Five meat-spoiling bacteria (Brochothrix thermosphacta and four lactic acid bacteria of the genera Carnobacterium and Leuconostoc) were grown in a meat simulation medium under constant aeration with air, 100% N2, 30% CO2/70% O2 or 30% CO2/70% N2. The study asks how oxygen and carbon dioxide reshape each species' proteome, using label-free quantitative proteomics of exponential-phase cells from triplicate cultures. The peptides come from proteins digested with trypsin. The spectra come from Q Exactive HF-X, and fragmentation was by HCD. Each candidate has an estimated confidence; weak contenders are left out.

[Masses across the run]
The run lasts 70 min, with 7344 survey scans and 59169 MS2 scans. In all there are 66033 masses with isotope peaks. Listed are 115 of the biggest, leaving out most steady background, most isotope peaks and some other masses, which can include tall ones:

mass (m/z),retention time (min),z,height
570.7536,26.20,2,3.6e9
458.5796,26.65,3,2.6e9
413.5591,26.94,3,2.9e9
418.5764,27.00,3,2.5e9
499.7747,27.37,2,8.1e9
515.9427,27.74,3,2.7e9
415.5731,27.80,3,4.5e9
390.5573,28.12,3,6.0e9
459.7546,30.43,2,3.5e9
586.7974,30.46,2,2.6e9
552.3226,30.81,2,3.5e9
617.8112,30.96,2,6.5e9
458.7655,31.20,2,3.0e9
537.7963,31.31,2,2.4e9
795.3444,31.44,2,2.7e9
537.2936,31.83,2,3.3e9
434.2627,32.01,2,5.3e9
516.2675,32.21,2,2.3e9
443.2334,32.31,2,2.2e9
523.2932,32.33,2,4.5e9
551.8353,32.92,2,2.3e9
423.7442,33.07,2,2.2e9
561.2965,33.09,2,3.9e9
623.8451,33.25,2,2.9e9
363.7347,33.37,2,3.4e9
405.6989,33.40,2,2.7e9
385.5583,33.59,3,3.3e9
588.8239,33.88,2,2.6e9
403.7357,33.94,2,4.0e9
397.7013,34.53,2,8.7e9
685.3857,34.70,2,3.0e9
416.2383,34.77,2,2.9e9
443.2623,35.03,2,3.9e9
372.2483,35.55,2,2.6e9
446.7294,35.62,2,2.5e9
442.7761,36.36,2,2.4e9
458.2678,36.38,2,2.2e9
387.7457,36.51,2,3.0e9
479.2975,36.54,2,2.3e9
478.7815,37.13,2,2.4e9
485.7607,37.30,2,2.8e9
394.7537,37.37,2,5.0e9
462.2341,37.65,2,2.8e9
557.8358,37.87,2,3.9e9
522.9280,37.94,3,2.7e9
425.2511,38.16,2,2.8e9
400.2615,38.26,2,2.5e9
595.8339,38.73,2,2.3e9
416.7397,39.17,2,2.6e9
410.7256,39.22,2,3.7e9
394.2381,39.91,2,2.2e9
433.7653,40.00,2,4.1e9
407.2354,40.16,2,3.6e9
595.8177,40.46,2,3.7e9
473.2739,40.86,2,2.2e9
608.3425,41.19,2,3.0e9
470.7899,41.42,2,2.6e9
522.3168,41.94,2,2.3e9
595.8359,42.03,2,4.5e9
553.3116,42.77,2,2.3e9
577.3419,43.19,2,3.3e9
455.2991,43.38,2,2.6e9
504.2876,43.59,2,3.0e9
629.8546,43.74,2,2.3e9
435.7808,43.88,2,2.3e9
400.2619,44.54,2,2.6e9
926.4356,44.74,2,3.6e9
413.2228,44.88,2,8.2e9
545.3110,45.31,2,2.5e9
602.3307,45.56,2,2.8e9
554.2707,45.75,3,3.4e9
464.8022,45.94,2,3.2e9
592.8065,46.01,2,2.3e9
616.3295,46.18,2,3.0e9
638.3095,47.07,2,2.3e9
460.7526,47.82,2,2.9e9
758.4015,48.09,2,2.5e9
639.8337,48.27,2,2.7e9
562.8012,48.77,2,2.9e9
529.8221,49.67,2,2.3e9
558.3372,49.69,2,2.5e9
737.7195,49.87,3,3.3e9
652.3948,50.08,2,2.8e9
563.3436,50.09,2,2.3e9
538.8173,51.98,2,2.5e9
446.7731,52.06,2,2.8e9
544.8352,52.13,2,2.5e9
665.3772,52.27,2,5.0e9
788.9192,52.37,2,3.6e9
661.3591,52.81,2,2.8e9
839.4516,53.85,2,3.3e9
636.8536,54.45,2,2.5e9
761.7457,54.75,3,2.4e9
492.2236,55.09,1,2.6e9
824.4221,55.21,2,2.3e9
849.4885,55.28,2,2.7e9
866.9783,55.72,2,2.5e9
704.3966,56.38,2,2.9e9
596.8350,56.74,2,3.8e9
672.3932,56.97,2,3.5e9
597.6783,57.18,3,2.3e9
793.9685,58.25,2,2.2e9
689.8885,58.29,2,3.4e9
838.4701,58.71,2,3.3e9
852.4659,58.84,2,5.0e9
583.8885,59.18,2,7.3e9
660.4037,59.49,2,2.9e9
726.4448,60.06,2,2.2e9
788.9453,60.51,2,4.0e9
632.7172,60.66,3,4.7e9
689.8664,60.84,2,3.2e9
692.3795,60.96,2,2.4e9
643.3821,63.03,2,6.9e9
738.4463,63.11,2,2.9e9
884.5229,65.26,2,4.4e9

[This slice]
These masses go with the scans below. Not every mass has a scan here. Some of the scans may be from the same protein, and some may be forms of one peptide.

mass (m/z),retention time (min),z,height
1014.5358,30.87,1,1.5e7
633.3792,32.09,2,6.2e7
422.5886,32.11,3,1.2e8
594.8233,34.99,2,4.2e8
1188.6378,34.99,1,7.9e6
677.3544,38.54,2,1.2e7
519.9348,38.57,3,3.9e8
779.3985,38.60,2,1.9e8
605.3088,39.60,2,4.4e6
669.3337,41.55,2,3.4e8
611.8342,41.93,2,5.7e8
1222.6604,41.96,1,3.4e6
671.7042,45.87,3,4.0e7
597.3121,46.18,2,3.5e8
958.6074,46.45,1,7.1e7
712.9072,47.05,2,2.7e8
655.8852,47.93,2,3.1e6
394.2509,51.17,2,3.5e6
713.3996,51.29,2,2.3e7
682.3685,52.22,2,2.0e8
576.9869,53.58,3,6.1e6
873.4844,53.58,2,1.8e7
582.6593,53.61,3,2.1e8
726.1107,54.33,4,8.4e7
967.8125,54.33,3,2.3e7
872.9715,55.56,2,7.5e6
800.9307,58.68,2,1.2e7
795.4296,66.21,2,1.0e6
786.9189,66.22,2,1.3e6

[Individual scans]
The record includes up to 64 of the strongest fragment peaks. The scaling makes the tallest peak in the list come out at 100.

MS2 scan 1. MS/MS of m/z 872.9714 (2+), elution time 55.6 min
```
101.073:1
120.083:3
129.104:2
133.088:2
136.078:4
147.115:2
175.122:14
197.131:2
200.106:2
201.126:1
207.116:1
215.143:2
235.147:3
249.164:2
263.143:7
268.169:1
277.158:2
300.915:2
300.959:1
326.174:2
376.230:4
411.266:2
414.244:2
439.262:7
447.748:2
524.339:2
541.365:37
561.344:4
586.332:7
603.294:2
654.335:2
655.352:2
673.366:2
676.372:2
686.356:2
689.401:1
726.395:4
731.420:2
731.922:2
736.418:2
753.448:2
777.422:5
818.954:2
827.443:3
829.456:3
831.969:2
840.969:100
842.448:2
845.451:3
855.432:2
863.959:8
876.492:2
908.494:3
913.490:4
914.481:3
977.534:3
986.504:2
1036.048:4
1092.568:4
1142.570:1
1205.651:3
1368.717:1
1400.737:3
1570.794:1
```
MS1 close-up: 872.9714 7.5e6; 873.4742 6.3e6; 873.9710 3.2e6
Shortlist:
1) (pyro)-QTLLFSATM(ox)PDPIRR (confidence 99%)
Assigned peaks:
101.073,imm(Q)
120.083,imm(F)
175.122,y1+
326.174,b3+
411.266,a4+
439.262,b4+
524.339,y4-NH3+
541.365,y4+
586.332,b5+
655.352,b6-H2O+
673.366,b6+
726.395,b7-H2O+
736.418,y6-NH3+
753.448,y6+
827.443,b8-H2O+
840.969,parent-CH4SO++
845.451,b8+
863.959,parent-H2O++
1142.570,y10-NH3+

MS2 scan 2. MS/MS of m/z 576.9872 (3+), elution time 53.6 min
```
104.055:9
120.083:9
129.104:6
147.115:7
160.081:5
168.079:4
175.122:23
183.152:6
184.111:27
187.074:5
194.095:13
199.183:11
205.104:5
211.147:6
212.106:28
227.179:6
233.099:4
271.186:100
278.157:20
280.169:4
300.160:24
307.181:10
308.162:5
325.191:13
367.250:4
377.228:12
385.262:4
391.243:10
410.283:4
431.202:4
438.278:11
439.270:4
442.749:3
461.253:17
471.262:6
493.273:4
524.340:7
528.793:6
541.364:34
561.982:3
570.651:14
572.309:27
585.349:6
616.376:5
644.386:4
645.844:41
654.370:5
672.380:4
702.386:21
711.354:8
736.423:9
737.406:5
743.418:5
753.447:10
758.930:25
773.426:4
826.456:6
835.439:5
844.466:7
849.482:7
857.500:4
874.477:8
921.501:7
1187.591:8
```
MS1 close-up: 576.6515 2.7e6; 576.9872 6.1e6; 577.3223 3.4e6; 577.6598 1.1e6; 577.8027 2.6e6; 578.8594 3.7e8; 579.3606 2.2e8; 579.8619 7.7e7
Against scan 1, the neutral mass is about 15.99 Da lighter. The peaks in common include scan 1's y1+, y4+ and y6+.
Shortlist:
1) (pyro)-QTLLFSATMPDPIRR (confidence 90%)
Assigned peaks:
104.055,imm(M)
120.083,imm(F)
175.122,y1+
183.152,int. PI-CO
199.183,int. LL-CO
205.104,int. TM-CO
211.147,int. PI
227.179,int. LL
233.099,int. TM
271.186,y4++
308.162,b3-H2O+
367.250,int. PIR
377.228,y6++
442.749,y7++
493.273,y8++
524.340,y4-NH3+
528.793,y9++
541.364,y4+
572.309,y10++
645.844,y11++
702.386,y12++
736.423,y6-NH3+
753.447,y6+
758.930,y13++

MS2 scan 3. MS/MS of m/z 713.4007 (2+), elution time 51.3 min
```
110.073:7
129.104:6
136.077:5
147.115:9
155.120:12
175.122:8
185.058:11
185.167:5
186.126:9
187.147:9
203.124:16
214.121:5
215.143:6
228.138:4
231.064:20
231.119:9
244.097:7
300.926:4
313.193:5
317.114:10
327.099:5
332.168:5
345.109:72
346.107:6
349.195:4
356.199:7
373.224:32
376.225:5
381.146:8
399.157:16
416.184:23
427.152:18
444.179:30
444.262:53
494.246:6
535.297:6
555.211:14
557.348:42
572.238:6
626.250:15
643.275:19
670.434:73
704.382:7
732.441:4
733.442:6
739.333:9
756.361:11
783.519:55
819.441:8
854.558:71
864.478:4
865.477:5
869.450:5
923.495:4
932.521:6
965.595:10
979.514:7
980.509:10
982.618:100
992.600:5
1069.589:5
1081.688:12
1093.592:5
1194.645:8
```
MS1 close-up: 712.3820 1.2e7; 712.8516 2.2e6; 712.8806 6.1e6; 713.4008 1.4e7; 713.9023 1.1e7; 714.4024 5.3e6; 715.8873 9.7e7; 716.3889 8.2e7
Shortlist:
1) N(deam)DNVQAIIIAPTR (confidence 95%)
Assigned peaks:
175.122,y1+
186.126,int. NV-CO
214.121,int. NV
228.138,int. VQ
231.064,b2+
313.193,int. QAI
317.114,a3+
327.099,b3-H2O+
345.109,b3+
356.199,y3-NH3+
373.224,y3+
416.184,a4+
427.152,b4-NH3+
444.179,b4+
444.262,y4+
555.211,b5-NH3+
557.348,y5+
572.238,b5+
626.250,b6-NH3+
643.275,b6+
670.434,y6+
739.333,b7-NH3+
756.361,b7+
783.519,y7+
854.558,y8+
869.450,b8+
965.595,y9-NH3+
982.618,y9+
1081.688,y10+

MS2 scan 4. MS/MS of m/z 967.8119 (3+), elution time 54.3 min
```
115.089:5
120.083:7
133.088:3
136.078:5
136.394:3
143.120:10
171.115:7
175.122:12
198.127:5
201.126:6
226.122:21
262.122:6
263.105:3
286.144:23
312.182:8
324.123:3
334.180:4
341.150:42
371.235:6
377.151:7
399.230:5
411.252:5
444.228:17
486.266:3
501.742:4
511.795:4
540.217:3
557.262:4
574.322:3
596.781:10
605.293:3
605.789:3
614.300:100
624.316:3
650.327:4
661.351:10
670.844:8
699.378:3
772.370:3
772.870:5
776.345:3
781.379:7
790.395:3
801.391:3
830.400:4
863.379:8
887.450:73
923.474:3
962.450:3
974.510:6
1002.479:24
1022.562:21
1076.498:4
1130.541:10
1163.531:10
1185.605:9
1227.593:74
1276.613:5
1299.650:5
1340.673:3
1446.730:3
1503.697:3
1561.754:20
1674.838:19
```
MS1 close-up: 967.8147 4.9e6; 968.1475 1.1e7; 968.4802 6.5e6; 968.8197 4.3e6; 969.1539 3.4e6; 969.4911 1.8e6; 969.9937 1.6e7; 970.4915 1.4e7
Shortlist:
1) GLDISNVSHVYNFDIPQDPESYVHR (confidence 99%)
Assigned peaks:
120.083,imm(F)
136.078,imm(Y)
143.120,a2+
171.115,b2+
175.122,y1+
198.127,int. PQ-CO
201.126,int. IS
226.122,int. PQ
262.122,int. NF
263.105,int. FD
286.144,b3+
312.182,y2+
341.150,int. PQD
371.235,a4+
377.151,int. NFD
399.230,b4+
411.252,y3+
444.228,y7++
486.266,b5+
501.742,y8++
540.217,int. YNFD
557.262,y9-NH3++
574.322,y4+
605.293,y10-H2O++
605.789,y10-NH3++
614.300,y10++
650.327,b12++
661.351,y5+
670.844,y11++
699.378,b7+
772.870,b14-NH3++
781.379,b14++
790.395,y6+
887.450,y7+
923.474,b9+
1002.479,y8+
1130.541,y9+
1185.605,b11+
1227.593,y10+
1299.650,b12+
1340.673,y11+
1446.730,b13+
1561.754,b14+
1674.838,b15+

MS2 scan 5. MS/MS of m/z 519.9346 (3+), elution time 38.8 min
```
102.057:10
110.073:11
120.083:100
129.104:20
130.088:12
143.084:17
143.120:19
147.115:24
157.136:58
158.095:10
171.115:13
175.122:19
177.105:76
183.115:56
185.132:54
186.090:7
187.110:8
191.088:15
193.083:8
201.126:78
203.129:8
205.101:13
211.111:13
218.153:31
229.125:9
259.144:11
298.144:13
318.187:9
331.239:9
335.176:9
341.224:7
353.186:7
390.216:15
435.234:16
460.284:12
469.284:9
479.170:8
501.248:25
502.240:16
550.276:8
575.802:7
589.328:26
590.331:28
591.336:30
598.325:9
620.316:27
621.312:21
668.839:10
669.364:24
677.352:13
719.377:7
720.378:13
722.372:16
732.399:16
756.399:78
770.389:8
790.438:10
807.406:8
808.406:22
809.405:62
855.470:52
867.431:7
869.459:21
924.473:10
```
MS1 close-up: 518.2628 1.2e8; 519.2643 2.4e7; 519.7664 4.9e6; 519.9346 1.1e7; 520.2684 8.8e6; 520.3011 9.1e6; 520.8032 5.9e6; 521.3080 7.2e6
Shortlist:
1) GFNAEGIHGDLTQAK (confidence 90%)
Assigned peaks:
102.057,imm(E)
110.073,imm(H)
120.083,imm(F)
129.104,y1-H2O+
130.088,y1-NH3+
147.115,y1+
177.105,a2+
201.126,y2-NH3+
205.101,b2+
218.153,y2+
435.234,y8++
575.802,y11-H2O++
668.839,y13-NH3++
677.352,y13++
732.399,y7+
869.459,y8+

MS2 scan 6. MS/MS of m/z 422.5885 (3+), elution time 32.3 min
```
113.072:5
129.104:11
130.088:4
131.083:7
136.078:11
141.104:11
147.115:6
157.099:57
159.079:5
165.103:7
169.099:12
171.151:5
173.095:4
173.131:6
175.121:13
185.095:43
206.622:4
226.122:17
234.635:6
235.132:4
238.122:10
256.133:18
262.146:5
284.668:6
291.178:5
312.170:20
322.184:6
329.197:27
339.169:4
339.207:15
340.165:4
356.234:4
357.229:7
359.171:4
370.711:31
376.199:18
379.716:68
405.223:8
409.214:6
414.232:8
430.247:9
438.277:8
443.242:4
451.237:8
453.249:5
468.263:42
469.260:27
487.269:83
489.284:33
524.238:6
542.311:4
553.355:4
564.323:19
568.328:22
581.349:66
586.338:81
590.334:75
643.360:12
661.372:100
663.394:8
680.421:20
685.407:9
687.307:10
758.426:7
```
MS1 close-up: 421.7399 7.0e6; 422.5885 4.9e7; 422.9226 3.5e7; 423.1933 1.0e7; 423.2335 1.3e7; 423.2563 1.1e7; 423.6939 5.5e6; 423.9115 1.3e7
Shortlist:
1) KNPQIVVGTPGR (confidence 99%)
Assigned peaks:
113.072,b2-H2O++
129.104,int. VG-CO
131.083,int. GT-CO
157.099,int. VG
159.079,int. GT
165.103,y3++
175.121,y1+
206.622,y4-H2O++
226.122,b2-NH3+
234.635,b4++
235.132,y5-H2O++
238.122,int. GTP-H2O
256.133,int. GTP
284.668,y6-H2O++
291.178,b5++
312.170,y3-NH3+
329.197,y3+
339.207,int. PQI
340.165,int. NPQ
430.247,y4+
438.277,int. PQIV
451.237,b4-NH3+
453.249,int. NPQI
468.263,b4+
469.260,y5-H2O+
487.269,y5+
553.355,a5+
564.323,b5-NH3+
568.328,y6-H2O+
581.349,b5+
586.338,y6+
663.394,b6-NH3+
680.421,b6+
685.407,y7+

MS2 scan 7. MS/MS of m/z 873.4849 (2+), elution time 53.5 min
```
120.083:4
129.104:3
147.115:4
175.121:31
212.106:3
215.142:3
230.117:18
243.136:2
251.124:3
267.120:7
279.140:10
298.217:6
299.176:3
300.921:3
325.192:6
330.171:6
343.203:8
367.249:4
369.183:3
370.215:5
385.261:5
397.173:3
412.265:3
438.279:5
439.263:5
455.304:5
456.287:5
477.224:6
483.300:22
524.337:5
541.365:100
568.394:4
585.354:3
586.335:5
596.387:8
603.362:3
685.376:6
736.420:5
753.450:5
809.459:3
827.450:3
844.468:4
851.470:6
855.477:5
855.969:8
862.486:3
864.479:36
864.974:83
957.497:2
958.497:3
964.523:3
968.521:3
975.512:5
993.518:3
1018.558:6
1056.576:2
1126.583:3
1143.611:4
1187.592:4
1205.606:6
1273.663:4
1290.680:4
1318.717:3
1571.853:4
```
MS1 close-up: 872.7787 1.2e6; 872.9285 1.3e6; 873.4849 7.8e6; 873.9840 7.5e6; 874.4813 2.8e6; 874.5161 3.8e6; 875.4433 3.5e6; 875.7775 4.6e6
Relative to scan 2, the neutral mass is about 17.02 Da heavier. Recurring here: that scan's y1+, y4+ and y6+.
Shortlist:
1) QTLLFSATMPDPIRR (confidence 99%)
Assigned peaks:
120.083,imm(F)
175.121,y1+
212.106,b2-H2O+
215.142,int. TL
230.117,b2+
325.192,b3-H2O+
343.203,b3+
367.249,int. PIR
438.279,b4-H2O+
439.263,b4-NH3+
456.287,b4+
524.337,y4-NH3+
541.365,y4+
585.354,b5-H2O+
586.335,b5-NH3+
603.362,b5+
736.420,y6-NH3+
753.450,y6+
809.459,y14++
844.468,b8-H2O+
862.486,b8+
864.479,parent-H2O++
864.974,parent-NH3++
968.521,y8-NH3+
975.512,b9-H2O+
993.518,b9+
1056.576,y9+
1126.583,y10-NH3+
1143.611,y10+
1187.592,b11-H2O+
1205.606,b11+
1273.663,y11-NH3+
1290.680,y11+
1571.853,b14+

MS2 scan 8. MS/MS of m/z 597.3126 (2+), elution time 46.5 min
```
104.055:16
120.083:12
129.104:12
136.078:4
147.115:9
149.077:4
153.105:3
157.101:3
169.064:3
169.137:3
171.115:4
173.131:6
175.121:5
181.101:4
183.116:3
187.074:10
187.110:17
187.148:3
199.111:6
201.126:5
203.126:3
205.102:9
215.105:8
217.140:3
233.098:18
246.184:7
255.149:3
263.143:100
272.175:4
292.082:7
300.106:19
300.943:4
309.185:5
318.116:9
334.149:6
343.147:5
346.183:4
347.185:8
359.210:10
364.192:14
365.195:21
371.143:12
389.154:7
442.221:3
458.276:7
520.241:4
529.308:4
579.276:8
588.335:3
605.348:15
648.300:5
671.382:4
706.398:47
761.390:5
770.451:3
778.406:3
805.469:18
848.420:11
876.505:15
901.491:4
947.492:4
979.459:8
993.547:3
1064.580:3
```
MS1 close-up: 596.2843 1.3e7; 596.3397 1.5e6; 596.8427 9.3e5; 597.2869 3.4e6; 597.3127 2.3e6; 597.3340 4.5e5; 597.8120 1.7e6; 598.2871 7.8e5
Shortlist:
1) EGMAVTFVSPR (confidence 99%)
Assigned peaks:
104.055,imm(M)
120.083,imm(F)
169.064,b2-H2O+
175.121,y1+
187.074,b2+
255.149,y2-NH3+
272.175,y2+
300.106,b3-H2O+
318.116,b3+
359.210,y3+
371.143,b4-H2O+
389.154,b4+
458.276,y4+
605.348,y5+
706.398,y6+
805.469,y7+
876.505,y8+
1064.580,y10+

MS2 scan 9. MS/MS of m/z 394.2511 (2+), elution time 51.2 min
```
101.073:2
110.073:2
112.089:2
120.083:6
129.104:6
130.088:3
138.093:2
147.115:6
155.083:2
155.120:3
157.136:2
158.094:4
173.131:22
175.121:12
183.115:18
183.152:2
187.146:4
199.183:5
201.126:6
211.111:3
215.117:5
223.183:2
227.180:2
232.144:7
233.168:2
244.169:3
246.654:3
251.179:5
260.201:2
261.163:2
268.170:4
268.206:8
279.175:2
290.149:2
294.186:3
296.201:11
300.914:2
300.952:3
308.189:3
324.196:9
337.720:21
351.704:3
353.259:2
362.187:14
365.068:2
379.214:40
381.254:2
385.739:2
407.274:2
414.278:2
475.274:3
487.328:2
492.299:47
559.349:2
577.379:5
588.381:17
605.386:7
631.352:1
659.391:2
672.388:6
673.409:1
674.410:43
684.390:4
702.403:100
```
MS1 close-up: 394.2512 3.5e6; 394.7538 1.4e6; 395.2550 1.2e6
Shortlist:
1) LS(-h2o)IIFGR (confidence 90%)
Assigned peaks:
112.089,imm(R-NH3)
120.083,imm(F)
155.120,a2+
158.094,y1-NH3+
175.121,y1+
183.115,b2+
199.183,int. II-CO
215.117,y2-NH3+
227.180,int. II
232.144,y2+
233.168,int. IF-CO
246.654,y4++
261.163,int. IF
268.206,a3+
296.201,b3+
362.187,y3-NH3+
379.214,y3+
385.739,parent-NH3++
475.274,y4-NH3+
492.299,y4+
605.386,y5+
674.410,y6+

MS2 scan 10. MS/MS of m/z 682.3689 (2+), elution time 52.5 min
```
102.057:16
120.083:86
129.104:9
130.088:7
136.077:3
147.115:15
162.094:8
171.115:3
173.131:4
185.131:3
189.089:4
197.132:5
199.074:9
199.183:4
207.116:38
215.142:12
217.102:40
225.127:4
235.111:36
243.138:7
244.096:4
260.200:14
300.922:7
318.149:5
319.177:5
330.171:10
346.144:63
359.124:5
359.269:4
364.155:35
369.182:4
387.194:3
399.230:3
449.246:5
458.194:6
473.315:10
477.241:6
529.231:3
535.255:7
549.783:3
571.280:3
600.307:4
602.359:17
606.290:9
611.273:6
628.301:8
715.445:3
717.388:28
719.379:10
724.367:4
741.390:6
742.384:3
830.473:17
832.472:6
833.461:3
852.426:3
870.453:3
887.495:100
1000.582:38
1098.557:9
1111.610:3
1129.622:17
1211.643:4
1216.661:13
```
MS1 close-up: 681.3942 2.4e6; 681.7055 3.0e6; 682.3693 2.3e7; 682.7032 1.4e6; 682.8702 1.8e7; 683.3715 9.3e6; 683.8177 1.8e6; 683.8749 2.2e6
Shortlist:
1) FSELGLDENVLK (confidence 99%)
Assigned peaks:
102.057,imm(E)
120.083,imm(F)
129.104,y1-H2O+
130.088,y1-NH3+
147.115,y1+
171.115,int. LG
207.116,a2+
215.142,int. EL-CO
217.102,b2-H2O+
225.127,int. EL-H2O
235.111,b2+
243.138,int. EL
244.096,int. EN
260.200,y2+
330.171,int. SEL
346.144,b3-H2O+
359.124,int. DEN
359.269,y3+
364.155,b3+
387.194,int. SELG
399.230,int. LGLD
449.246,a4+
458.194,int. DENV
473.315,y4+
477.241,b4+
602.359,y5+
717.388,y6+
830.473,y7+
887.495,y8+
1000.582,y9+
1111.610,y10-H2O+
1129.622,y10+
1216.661,y11+

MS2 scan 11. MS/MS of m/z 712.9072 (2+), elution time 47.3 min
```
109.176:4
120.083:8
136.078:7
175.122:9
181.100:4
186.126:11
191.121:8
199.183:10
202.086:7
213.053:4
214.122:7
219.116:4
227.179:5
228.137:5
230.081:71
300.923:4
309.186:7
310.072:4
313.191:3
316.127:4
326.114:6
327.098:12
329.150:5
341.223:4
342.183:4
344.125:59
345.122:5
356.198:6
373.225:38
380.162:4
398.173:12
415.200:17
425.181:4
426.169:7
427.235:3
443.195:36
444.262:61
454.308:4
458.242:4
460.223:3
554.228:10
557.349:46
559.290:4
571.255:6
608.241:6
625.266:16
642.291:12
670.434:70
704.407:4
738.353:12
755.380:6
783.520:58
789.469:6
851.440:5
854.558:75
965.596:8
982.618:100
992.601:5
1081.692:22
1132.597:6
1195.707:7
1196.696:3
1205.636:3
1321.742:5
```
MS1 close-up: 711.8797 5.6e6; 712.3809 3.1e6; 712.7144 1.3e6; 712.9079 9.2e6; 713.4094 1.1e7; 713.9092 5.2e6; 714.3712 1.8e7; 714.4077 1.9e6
Against scan 3, this peptide measures about 0.99 Da lighter. Recurring here: that scan's y3+, y4+, y5+, y6+, y7+, y8+, y9+ and y10+. Moved by the same mass: scan 3's b2+ to 230.081, b3+ to 344.125, b4+ to 443.195, b5+ to 571.255, b6+ to 642.291.
Shortlist:
1) NDNVQAIIIAPTR (confidence 99%)
Assigned peaks:
175.122,y1+
186.126,int. NV-CO
199.183,int. II-CO
202.086,a2+
213.053,b2-NH3+
214.122,int. NV
227.179,int. II
228.137,int. VQ
230.081,b2+
313.191,int. QAI
316.127,a3+
326.114,b3-H2O+
327.098,b3-NH3+
329.150,int. DNV
342.183,int. NVQ
344.125,b3+
356.198,y3-NH3+
373.225,y3+
415.200,a4+
425.181,b4-H2O+
426.169,b4-NH3+
427.235,y4-NH3+
443.195,b4+
444.262,y4+
554.228,b5-NH3+
557.349,y5+
571.255,b5+
625.266,b6-NH3+
642.291,b6+
670.434,y6+
738.353,b7-NH3+
755.380,b7+
783.520,y7+
851.440,b8-NH3+
854.558,y8+
965.596,y9-NH3+
982.618,y9+
1081.692,y10+

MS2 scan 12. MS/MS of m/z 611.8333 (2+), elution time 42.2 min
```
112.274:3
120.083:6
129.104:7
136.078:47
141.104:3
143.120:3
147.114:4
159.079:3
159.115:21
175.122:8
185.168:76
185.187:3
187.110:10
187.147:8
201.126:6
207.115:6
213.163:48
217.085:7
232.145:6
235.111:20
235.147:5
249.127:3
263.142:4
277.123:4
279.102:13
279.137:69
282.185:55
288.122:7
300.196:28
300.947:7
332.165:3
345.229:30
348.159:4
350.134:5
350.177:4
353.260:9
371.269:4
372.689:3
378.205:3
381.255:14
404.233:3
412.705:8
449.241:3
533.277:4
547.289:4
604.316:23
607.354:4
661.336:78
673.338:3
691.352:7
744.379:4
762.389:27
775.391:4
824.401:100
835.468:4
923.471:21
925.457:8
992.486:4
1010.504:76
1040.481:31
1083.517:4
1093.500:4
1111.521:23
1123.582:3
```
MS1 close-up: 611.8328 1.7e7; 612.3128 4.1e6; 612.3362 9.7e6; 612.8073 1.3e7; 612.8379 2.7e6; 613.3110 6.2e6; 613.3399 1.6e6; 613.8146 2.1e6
Shortlist:
1) VLSVYGGSDIGR (confidence 99%)
Assigned peaks:
136.078,imm(Y)
159.115,int. SV-CO
175.122,y1+
185.168,a2+
187.110,int. SV
201.126,int. LS
213.163,b2+
232.145,y2+
235.147,int. VY-CO
263.142,int. VY
282.185,b3-H2O+
300.196,b3+
332.165,int. SVY-H2O
345.229,y3+
350.177,int. SVY
381.255,b4-H2O+
412.705,y8++
547.289,y5+
604.316,y6+
661.336,y7+
824.401,y8+
923.471,y9+
992.486,y10-H2O+
1010.504,y10+
1123.582,y11+

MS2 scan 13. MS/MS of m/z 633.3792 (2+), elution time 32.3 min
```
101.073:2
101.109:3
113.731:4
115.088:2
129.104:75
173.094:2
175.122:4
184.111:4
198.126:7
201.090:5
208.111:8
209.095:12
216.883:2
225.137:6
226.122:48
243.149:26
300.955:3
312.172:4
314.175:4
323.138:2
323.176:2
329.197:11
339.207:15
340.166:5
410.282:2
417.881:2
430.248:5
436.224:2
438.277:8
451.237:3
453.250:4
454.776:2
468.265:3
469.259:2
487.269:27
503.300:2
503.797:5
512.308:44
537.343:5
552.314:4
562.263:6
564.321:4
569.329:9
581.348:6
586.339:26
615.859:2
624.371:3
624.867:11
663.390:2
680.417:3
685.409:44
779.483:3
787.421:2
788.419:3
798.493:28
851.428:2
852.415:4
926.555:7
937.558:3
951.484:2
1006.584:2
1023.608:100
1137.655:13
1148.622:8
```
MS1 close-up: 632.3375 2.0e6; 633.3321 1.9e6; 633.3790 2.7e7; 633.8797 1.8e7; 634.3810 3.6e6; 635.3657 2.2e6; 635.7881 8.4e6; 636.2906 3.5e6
Same neutral mass as scan 6, at another charge and at about the same time. Shared peaks include that scan's b5+, b6+, y1+, y3+, y4+, y5+, y6+ and y7+.
Shortlist:
1) KNPQIVVGTPGR (confidence 99%)
Assigned peaks:
101.073,imm(Q)
101.109,a1+
175.122,y1+
225.137,b2-H2O+
226.122,b2-NH3+
243.149,b2+
312.172,y3-NH3+
323.176,b3-NH3+
329.197,y3+
339.207,int. PQI
340.166,int. NPQ
430.248,y4+
438.277,int. PQIV
451.237,b4-NH3+
453.250,int. NPQI
454.776,y9-H2O++
468.265,b4+
469.259,y5-H2O+
487.269,y5+
503.300,y10-H2O++
503.797,y10-NH3++
512.308,y10++
537.343,int. PQIVV
564.321,b5-NH3+
569.329,y11++
581.348,b5+
586.339,y6+
624.371,parent-H2O++
624.867,parent-NH3++
663.390,b6-NH3+
680.417,b6+
685.409,y7+
779.483,b7+
798.493,y8+
926.555,y9+
937.558,b9+
1006.584,y10-NH3+
1023.608,y10+
1137.655,y11+

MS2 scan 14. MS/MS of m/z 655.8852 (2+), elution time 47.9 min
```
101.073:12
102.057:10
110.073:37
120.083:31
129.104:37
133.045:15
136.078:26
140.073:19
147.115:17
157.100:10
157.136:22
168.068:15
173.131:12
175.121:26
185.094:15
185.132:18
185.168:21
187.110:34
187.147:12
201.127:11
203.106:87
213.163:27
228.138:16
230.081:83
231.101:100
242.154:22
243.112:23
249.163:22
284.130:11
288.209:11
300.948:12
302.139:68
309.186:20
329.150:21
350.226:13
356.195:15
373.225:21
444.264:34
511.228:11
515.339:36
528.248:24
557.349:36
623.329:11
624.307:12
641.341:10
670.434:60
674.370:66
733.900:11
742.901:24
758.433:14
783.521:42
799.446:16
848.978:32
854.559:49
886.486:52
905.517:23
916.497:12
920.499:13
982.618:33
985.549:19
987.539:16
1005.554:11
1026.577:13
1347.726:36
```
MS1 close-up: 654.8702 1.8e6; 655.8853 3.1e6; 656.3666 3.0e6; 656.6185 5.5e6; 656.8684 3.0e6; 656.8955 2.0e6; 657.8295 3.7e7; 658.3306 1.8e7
Compared with scan 11, the neutral mass is about 114.04 Da lighter. The peaks in common include scan 11's y1+, y3+, y4+, y5+, y6+, y7+, y8+ and y9+. Shifted by that mass: scan 11's b3+ to 230.081 (b2+ here), b4+ to 329.150 (b3+ here), b6+ to 528.248 (b5+ here), b7+ to 641.341 (b6+ here).
Shortlist:
1) DNVQAIIIAPTR (confidence 99%)
Assigned peaks:
101.073,imm(Q)
175.121,y1+
230.081,b2+
329.150,b3+
356.195,y3-NH3+
373.225,y3+
444.264,y4+
511.228,b5-NH3+
528.248,b5+
557.349,y5+
623.329,b6-H2O+
624.307,b6-NH3+
641.341,b6+
670.434,y6+
783.521,y7+
854.559,y8+
982.618,y9+

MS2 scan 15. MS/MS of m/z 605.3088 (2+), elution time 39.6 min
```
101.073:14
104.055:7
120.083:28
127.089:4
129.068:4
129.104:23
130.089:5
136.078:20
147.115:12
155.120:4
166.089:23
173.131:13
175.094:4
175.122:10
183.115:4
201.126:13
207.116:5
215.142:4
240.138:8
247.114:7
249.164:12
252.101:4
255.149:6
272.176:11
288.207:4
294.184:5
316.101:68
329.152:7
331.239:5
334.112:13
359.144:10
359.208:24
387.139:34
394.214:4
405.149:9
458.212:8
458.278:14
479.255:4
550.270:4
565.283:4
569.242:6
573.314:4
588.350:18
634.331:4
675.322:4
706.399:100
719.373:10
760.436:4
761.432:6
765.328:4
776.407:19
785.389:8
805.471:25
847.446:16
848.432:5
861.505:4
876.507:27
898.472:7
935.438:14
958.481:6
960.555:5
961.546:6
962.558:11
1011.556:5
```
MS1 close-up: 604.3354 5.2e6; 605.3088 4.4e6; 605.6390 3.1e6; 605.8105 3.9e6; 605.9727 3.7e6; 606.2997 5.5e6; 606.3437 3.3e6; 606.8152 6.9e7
Against scan 8, the neutral mass is about 15.99 Da heavier. Shared peaks include scan 8's y1+, y2+, y3+, y4+, y6+, y7+ and y8+. Shifted by that mass: that scan's b3+ to 334.112, b4+ to 405.149.
Shortlist:
1) EGM(ox)AVTFVSPR (confidence 99%)
Assigned peaks:
104.055,imm(M)
120.083,imm(F)
173.131,int. VT-CO
175.122,y1+
183.115,int. VT-H2O
201.126,int. VT
255.149,y2-NH3+
272.176,y2+
316.101,b3-H2O+
334.112,b3+
359.208,y3+
387.139,b4-H2O+
405.149,b4+
458.278,y4+
706.399,y6+
805.471,y7+
876.507,y8+

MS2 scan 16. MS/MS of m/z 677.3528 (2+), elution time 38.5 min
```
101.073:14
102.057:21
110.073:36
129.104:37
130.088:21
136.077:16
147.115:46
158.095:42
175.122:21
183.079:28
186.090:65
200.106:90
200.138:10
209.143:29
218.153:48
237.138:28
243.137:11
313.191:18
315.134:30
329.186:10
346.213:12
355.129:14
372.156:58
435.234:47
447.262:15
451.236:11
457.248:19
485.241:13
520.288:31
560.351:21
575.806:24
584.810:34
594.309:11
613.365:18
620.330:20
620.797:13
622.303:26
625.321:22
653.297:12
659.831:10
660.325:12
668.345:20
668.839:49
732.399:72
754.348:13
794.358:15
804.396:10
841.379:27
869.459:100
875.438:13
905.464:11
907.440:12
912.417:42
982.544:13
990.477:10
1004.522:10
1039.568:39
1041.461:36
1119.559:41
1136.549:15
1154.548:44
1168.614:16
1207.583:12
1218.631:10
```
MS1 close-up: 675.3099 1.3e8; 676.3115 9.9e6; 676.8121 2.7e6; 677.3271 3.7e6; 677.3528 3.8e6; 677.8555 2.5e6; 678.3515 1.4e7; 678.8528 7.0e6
Against scan 5, the neutral mass is about 204.09 Da lighter. The two peak together, so the shorter may have broken off the longer in the ion source. Recurring here: that scan's y1+, y2+, y7+, y8+ and y8++.
Shortlist:
1) NAEGIHGDLTQAK (confidence 99%)
Assigned peaks:
101.073,imm(Q)
102.057,imm(E)
110.073,imm(H)
129.104,y1-H2O+
130.088,y1-NH3+
147.115,y1+
158.095,a2+
186.090,b2+
200.106,int. QA
218.153,y2+
315.134,b3+
329.186,y3-NH3+
346.213,y3+
355.129,b4-NH3+
372.156,b4+
435.234,y8++
447.262,y4+
457.248,a5+
485.241,b5+
520.288,y10++
560.351,y5+
575.806,y11-H2O++
584.810,y11++
594.309,a6+
620.330,y12++
622.303,b6+
668.345,parent-H2O++
668.839,parent-NH3++
732.399,y7+
794.358,b8+
869.459,y8+
907.440,b9+
982.544,y9+
990.477,b10-H2O+
1039.568,y10+
1136.549,b11+
1168.614,y11+
1207.583,b12+

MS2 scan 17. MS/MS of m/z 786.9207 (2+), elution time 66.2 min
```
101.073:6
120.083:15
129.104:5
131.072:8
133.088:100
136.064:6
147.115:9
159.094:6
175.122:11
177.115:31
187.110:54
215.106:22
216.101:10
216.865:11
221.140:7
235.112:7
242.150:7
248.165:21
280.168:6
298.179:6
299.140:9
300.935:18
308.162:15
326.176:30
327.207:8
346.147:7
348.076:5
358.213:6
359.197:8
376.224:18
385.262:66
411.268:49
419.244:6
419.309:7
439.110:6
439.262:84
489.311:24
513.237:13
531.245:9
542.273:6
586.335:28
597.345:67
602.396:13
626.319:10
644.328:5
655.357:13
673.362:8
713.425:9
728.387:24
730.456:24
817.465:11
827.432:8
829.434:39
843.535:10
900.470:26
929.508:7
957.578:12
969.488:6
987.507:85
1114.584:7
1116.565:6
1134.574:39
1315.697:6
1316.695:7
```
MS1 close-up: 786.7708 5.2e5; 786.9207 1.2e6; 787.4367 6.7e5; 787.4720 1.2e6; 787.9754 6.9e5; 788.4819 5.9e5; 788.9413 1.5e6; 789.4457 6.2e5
Relative to scan 2, this peptide measures about 156.11 Da lighter. Shared peaks include that scan's y1+. Moved by the same mass: scan 2's y4+ to 385.262 (y3+ here), y6+ to 597.345 (y5+ here).
Shortlist:
1) (pyro)-QTLLFSATMPDPIR (confidence 99%)
Assigned peaks:
101.073,imm(Q)
120.083,imm(F)
175.122,y1+
235.112,int. FS
298.179,a3+
308.162,b3-H2O+
326.176,b3+
385.262,y3+
411.268,a4+
439.262,b4+
586.335,b5+
597.345,y5+
655.357,b6-H2O+
673.362,b6+
728.387,y6+
829.434,y7+
900.470,y8+
969.488,y9-H2O+
987.507,y9+
1116.565,y10-H2O+
1134.574,y10+

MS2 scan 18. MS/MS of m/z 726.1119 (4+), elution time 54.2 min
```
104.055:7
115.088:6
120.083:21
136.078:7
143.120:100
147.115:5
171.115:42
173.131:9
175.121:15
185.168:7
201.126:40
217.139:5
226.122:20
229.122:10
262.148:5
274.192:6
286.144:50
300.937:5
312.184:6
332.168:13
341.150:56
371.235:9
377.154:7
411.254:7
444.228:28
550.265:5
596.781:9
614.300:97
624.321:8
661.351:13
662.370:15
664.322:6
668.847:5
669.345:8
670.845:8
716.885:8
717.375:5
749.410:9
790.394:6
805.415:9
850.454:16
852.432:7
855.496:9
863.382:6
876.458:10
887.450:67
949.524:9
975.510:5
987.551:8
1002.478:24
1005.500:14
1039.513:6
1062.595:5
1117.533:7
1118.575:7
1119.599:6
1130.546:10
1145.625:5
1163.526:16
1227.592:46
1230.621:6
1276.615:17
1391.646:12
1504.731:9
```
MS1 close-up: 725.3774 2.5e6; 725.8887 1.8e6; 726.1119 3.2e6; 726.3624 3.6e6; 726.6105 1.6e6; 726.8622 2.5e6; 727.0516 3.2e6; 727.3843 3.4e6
Same neutral mass as scan 4, at another charge and at about the same time. The peaks in common include scan 4's y6+, y7+, y7++, y8+, y9+, y10+, y10++ and y11++.
Shortlist:
1) GLDISNVSHVYNFDIPQDPESYVHR (confidence 90%)
Assigned peaks:
120.083,imm(F)
136.078,imm(Y)
143.120,a2+
171.115,b2+
173.131,int. IS-CO
175.121,y1+
201.126,int. IS
226.122,int. PQ
229.122,int. LD
286.144,b3+
312.184,y2+
341.150,int. PQD
377.154,int. NFD
411.254,y3+
444.228,y7++
614.300,y10++
661.351,y5+
670.845,y11++
790.394,y6+
887.450,y7+
1002.478,y8+
1130.546,y9+
1227.592,y10+
Likely interfering peptide: KMDEQGIESVLVTSPYNLR (3+), giving y5+ 662.370, y6+ 749.410, y7+ 850.454, y8+ 949.524, b10+ 1117.533, b11+ 1230.621

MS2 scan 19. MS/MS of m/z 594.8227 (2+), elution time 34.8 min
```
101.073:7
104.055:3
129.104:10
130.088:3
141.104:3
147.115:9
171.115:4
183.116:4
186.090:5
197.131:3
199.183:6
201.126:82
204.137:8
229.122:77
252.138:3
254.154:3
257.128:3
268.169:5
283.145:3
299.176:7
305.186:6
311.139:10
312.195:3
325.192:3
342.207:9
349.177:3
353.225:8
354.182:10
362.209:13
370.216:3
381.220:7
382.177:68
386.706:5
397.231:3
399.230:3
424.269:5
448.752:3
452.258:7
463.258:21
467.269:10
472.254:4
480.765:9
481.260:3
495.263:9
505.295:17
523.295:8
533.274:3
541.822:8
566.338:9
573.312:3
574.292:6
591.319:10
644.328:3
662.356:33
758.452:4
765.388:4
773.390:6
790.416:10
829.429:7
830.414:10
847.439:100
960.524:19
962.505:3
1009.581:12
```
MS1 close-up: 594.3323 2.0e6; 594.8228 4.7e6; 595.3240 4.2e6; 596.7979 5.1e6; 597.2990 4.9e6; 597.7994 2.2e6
Shortlist:
1) DLIGQAQTGTGK (confidence 99%)
Assigned peaks:
101.073,imm(Q)
129.104,y1-H2O+
130.088,y1-NH3+
147.115,y1+
171.115,int. IG
186.090,int. GQ
201.126,a2+
204.137,y2+
229.122,b2+
257.128,int. GQA
299.176,int. IGQ
305.186,y3+
342.207,b3+
362.209,y4+
370.216,int. IGQA
381.220,b4-H2O+
386.706,y8-H2O++
399.230,b4+
463.258,y5+
472.254,y10-NH3++
480.765,y10++
573.312,y6-H2O+
574.292,y6-NH3+
591.319,y6+
662.356,y7+
773.390,y8-NH3+
790.416,y8+
829.429,y9-H2O+
830.414,y9-NH3+
847.439,y9+
960.524,y10+

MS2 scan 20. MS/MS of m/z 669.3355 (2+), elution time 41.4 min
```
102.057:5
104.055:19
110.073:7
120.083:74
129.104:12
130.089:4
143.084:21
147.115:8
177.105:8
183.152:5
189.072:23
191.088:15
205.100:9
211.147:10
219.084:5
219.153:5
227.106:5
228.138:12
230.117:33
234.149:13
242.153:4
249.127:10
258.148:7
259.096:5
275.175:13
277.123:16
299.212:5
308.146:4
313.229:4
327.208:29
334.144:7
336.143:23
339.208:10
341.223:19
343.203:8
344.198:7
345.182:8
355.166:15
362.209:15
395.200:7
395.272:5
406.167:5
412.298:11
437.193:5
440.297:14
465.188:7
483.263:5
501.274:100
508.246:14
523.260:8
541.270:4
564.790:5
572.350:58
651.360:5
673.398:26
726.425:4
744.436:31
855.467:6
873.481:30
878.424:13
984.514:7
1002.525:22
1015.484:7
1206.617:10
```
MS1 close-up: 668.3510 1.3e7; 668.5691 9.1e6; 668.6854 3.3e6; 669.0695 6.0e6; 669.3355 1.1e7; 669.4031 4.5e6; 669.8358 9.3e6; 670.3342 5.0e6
Shortlist:
1) MGFEEATPIQSK (confidence 99%)
Assigned peaks:
102.057,imm(E)
104.055,imm(M)
120.083,imm(F)
129.104,y1-H2O+
130.089,y1-NH3+
147.115,y1+
177.105,int. GF-CO
183.152,int. PI-CO
189.072,b2+
205.100,int. GF
211.147,int. PI
234.149,y2+
242.153,int. IQ
249.127,int. FE-CO
259.096,int. EE
277.123,int. FE
308.146,a3+
334.144,int. GFE
336.143,b3+
339.208,int. PIQ
344.198,y3-H2O+
345.182,y3-NH3+
362.209,y3+
406.167,int. FEE
437.193,a4+
465.188,b4+
572.350,y5+
673.398,y6+
726.425,y7-H2O+
744.436,y7+
855.467,y8-H2O+
873.481,y8+
984.514,y9-H2O+
1002.525,y9+
1206.617,y11+

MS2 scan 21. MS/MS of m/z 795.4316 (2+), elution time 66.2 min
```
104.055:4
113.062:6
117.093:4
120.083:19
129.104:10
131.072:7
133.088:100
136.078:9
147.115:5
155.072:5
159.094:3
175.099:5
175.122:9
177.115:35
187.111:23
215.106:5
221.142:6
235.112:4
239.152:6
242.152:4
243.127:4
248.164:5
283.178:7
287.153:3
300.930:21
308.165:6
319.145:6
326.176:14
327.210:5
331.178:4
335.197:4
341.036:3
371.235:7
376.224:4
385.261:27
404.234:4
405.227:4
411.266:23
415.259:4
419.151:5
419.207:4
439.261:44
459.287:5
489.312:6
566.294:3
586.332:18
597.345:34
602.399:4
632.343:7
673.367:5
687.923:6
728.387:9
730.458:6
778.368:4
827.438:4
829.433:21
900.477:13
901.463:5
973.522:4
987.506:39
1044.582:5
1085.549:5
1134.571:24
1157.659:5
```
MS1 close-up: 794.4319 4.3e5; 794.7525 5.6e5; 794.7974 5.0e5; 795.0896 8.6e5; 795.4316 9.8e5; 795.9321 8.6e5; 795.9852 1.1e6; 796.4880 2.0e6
Against scan 17, this peptide measures about 17.02 Da heavier. Shared peaks include that scan's y1+, y3+, y5+, y6+, y7+, y8+, y9+ and y10+.
Shortlist:
1) QTLLFSATMPDPIR (confidence 98%)
Assigned peaks:
104.055,imm(M)
120.083,imm(F)
175.122,y1+
326.176,b3-NH3+
385.261,y3+
439.261,b4-NH3+
586.332,b5-NH3+
597.345,y5+
673.367,b6-NH3+
728.387,y6+
829.433,y7+
900.477,y8+
987.506,y9+
1134.571,y10+

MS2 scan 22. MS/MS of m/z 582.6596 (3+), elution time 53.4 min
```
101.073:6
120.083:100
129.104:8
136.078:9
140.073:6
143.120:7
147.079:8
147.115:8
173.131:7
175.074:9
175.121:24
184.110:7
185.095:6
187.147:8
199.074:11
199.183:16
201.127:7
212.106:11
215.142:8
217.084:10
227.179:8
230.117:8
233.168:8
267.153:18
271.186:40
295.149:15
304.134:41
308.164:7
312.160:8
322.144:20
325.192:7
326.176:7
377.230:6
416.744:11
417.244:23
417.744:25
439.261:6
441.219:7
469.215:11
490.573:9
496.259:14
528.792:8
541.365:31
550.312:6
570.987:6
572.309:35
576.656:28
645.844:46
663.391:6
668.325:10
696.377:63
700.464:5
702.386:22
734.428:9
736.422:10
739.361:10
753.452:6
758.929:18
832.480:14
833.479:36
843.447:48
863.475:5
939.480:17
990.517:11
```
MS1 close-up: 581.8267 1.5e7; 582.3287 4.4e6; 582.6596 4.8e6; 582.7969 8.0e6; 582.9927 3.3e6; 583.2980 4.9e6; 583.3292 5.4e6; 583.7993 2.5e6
Same neutral mass as scan 7, in a different charge state and at about the same time. Shared peaks include scan 7's b2+, y1+, y4+ and y6+.
Shortlist:
1) QTLLFSATMPDPIRR (confidence 99%)
Assigned peaks:
101.073,a1+
120.083,imm(F)
175.121,y1+
212.106,b2-H2O+
230.117,b2+
271.186,y4++
325.192,b3-H2O+
326.176,b3-NH3+
377.230,y6++
439.261,b4-NH3+
528.792,y9++
541.365,y4+
572.309,y10++
576.656,parent-H2O+++
645.844,y11++
702.386,y12++
736.422,y6-NH3+
753.452,y6+
758.929,y13++

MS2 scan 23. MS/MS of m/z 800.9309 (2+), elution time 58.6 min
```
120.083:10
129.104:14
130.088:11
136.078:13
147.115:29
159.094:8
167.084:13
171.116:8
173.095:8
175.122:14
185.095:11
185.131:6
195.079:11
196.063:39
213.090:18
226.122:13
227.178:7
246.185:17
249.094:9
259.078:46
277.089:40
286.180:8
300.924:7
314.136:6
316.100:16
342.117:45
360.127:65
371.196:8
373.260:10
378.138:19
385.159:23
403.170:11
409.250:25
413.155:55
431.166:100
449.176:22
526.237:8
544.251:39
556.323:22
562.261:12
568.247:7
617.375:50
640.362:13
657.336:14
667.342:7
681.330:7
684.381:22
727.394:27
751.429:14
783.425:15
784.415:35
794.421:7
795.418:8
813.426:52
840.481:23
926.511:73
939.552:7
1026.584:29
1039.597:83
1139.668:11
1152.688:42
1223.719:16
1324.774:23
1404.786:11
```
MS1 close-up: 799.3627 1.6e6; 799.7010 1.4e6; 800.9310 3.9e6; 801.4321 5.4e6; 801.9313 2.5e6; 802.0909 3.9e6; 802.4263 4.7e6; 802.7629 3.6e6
Shortlist:
1) EM(ox)TALLIEQFYVK (confidence 99%)
Assigned peaks:
120.083,imm(F)
129.104,y1-H2O+
130.088,y1-NH3+
136.078,imm(Y)
147.115,y1+
173.095,int. TA
185.131,int. AL
213.090,b2-CH4SO+
227.178,int. LL
246.185,y2+
249.094,a2+
259.078,b2-H2O+
277.089,b2+
286.180,int. TAL
314.136,b3-CH4SO+
360.127,b3-H2O+
371.196,int. IEQ
378.138,b3+
409.250,y3+
431.166,b4-H2O+
449.176,b4+
544.251,b5-H2O+
556.323,y4+
562.261,b5+
568.247,int. EQFY
657.336,b6-H2O+
684.381,y5+
795.418,y6-H2O+
813.426,y6+
926.511,y7+
1039.597,y8+
1152.688,y9+
1223.719,y10+
1324.774,y11+

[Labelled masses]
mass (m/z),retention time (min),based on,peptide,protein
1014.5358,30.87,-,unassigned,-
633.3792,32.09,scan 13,KNPQIVVGTPGR,cshA
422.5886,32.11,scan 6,KNPQIVVGTPGR,cshA
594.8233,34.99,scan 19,DLIGQAQTGTGK,cshA
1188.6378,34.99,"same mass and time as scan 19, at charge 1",DLIGQAQTGTGK,cshA
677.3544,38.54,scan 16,NAEGIHGDLTQAK,cshA
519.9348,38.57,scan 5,GFNAEGIHGDLTQAK,cshA
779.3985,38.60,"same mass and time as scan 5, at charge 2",GFNAEGIHGDLTQAK,cshA
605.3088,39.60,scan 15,EGM(ox)AVTFVSPR,cshA
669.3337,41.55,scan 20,MGFEEATPIQSK,cshA
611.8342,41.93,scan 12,VLSVYGGSDIGR,cshA
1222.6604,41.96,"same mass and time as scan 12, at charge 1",VLSVYGGSDIGR,cshA
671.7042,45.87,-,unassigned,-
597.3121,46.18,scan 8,EGMAVTFVSPR,cshA
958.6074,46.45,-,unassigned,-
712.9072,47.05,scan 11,NDNVQAIIIAPTR,cshA
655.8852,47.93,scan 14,DNVQAIIIAPTR,cshA
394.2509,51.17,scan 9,LS(-h2o)IIFGR,cshA
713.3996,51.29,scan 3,N(deam)DNVQAIIIAPTR,cshA
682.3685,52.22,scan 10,FSELGLDENVLK,cshA
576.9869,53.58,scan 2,(pyro)-QTLLFSATMPDPIRR,cshA
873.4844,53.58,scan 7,QTLLFSATMPDPIRR,cshA
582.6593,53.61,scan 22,QTLLFSATMPDPIRR,cshA
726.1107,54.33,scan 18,GLDISNVSHVYNFDIPQDPESYVHR,cshA
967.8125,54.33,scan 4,GLDISNVSHVYNFDIPQDPESYVHR,cshA
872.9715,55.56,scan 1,(pyro)-QTLLFSATM(ox)PDPIRR,cshA
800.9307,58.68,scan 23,EM(ox)TALLIEQFYVK,cshA
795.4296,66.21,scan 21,QTLLFSATMPDPIR,cshA
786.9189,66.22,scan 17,(pyro)-QTLLFSATMPDPIR,cshA

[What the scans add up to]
- Scans 1, 2, 3, 4, 5, 6, 7, 8, 9, 10, 11, 12, 13, 14, 15, 16, 17, 18, 19, 20, 21, 22 and 23: 15 peptides of DEAD-box ATP-dependent RNA helicase CshA (cshA, A0A2X0QDV6). These scans cover residues 4-15, 20-31, 41-52, 68-80, 101-112, 119-130, 177-191, 209-221, 242-248, 264-278, 303-327 and 337-347 of its 516 residues.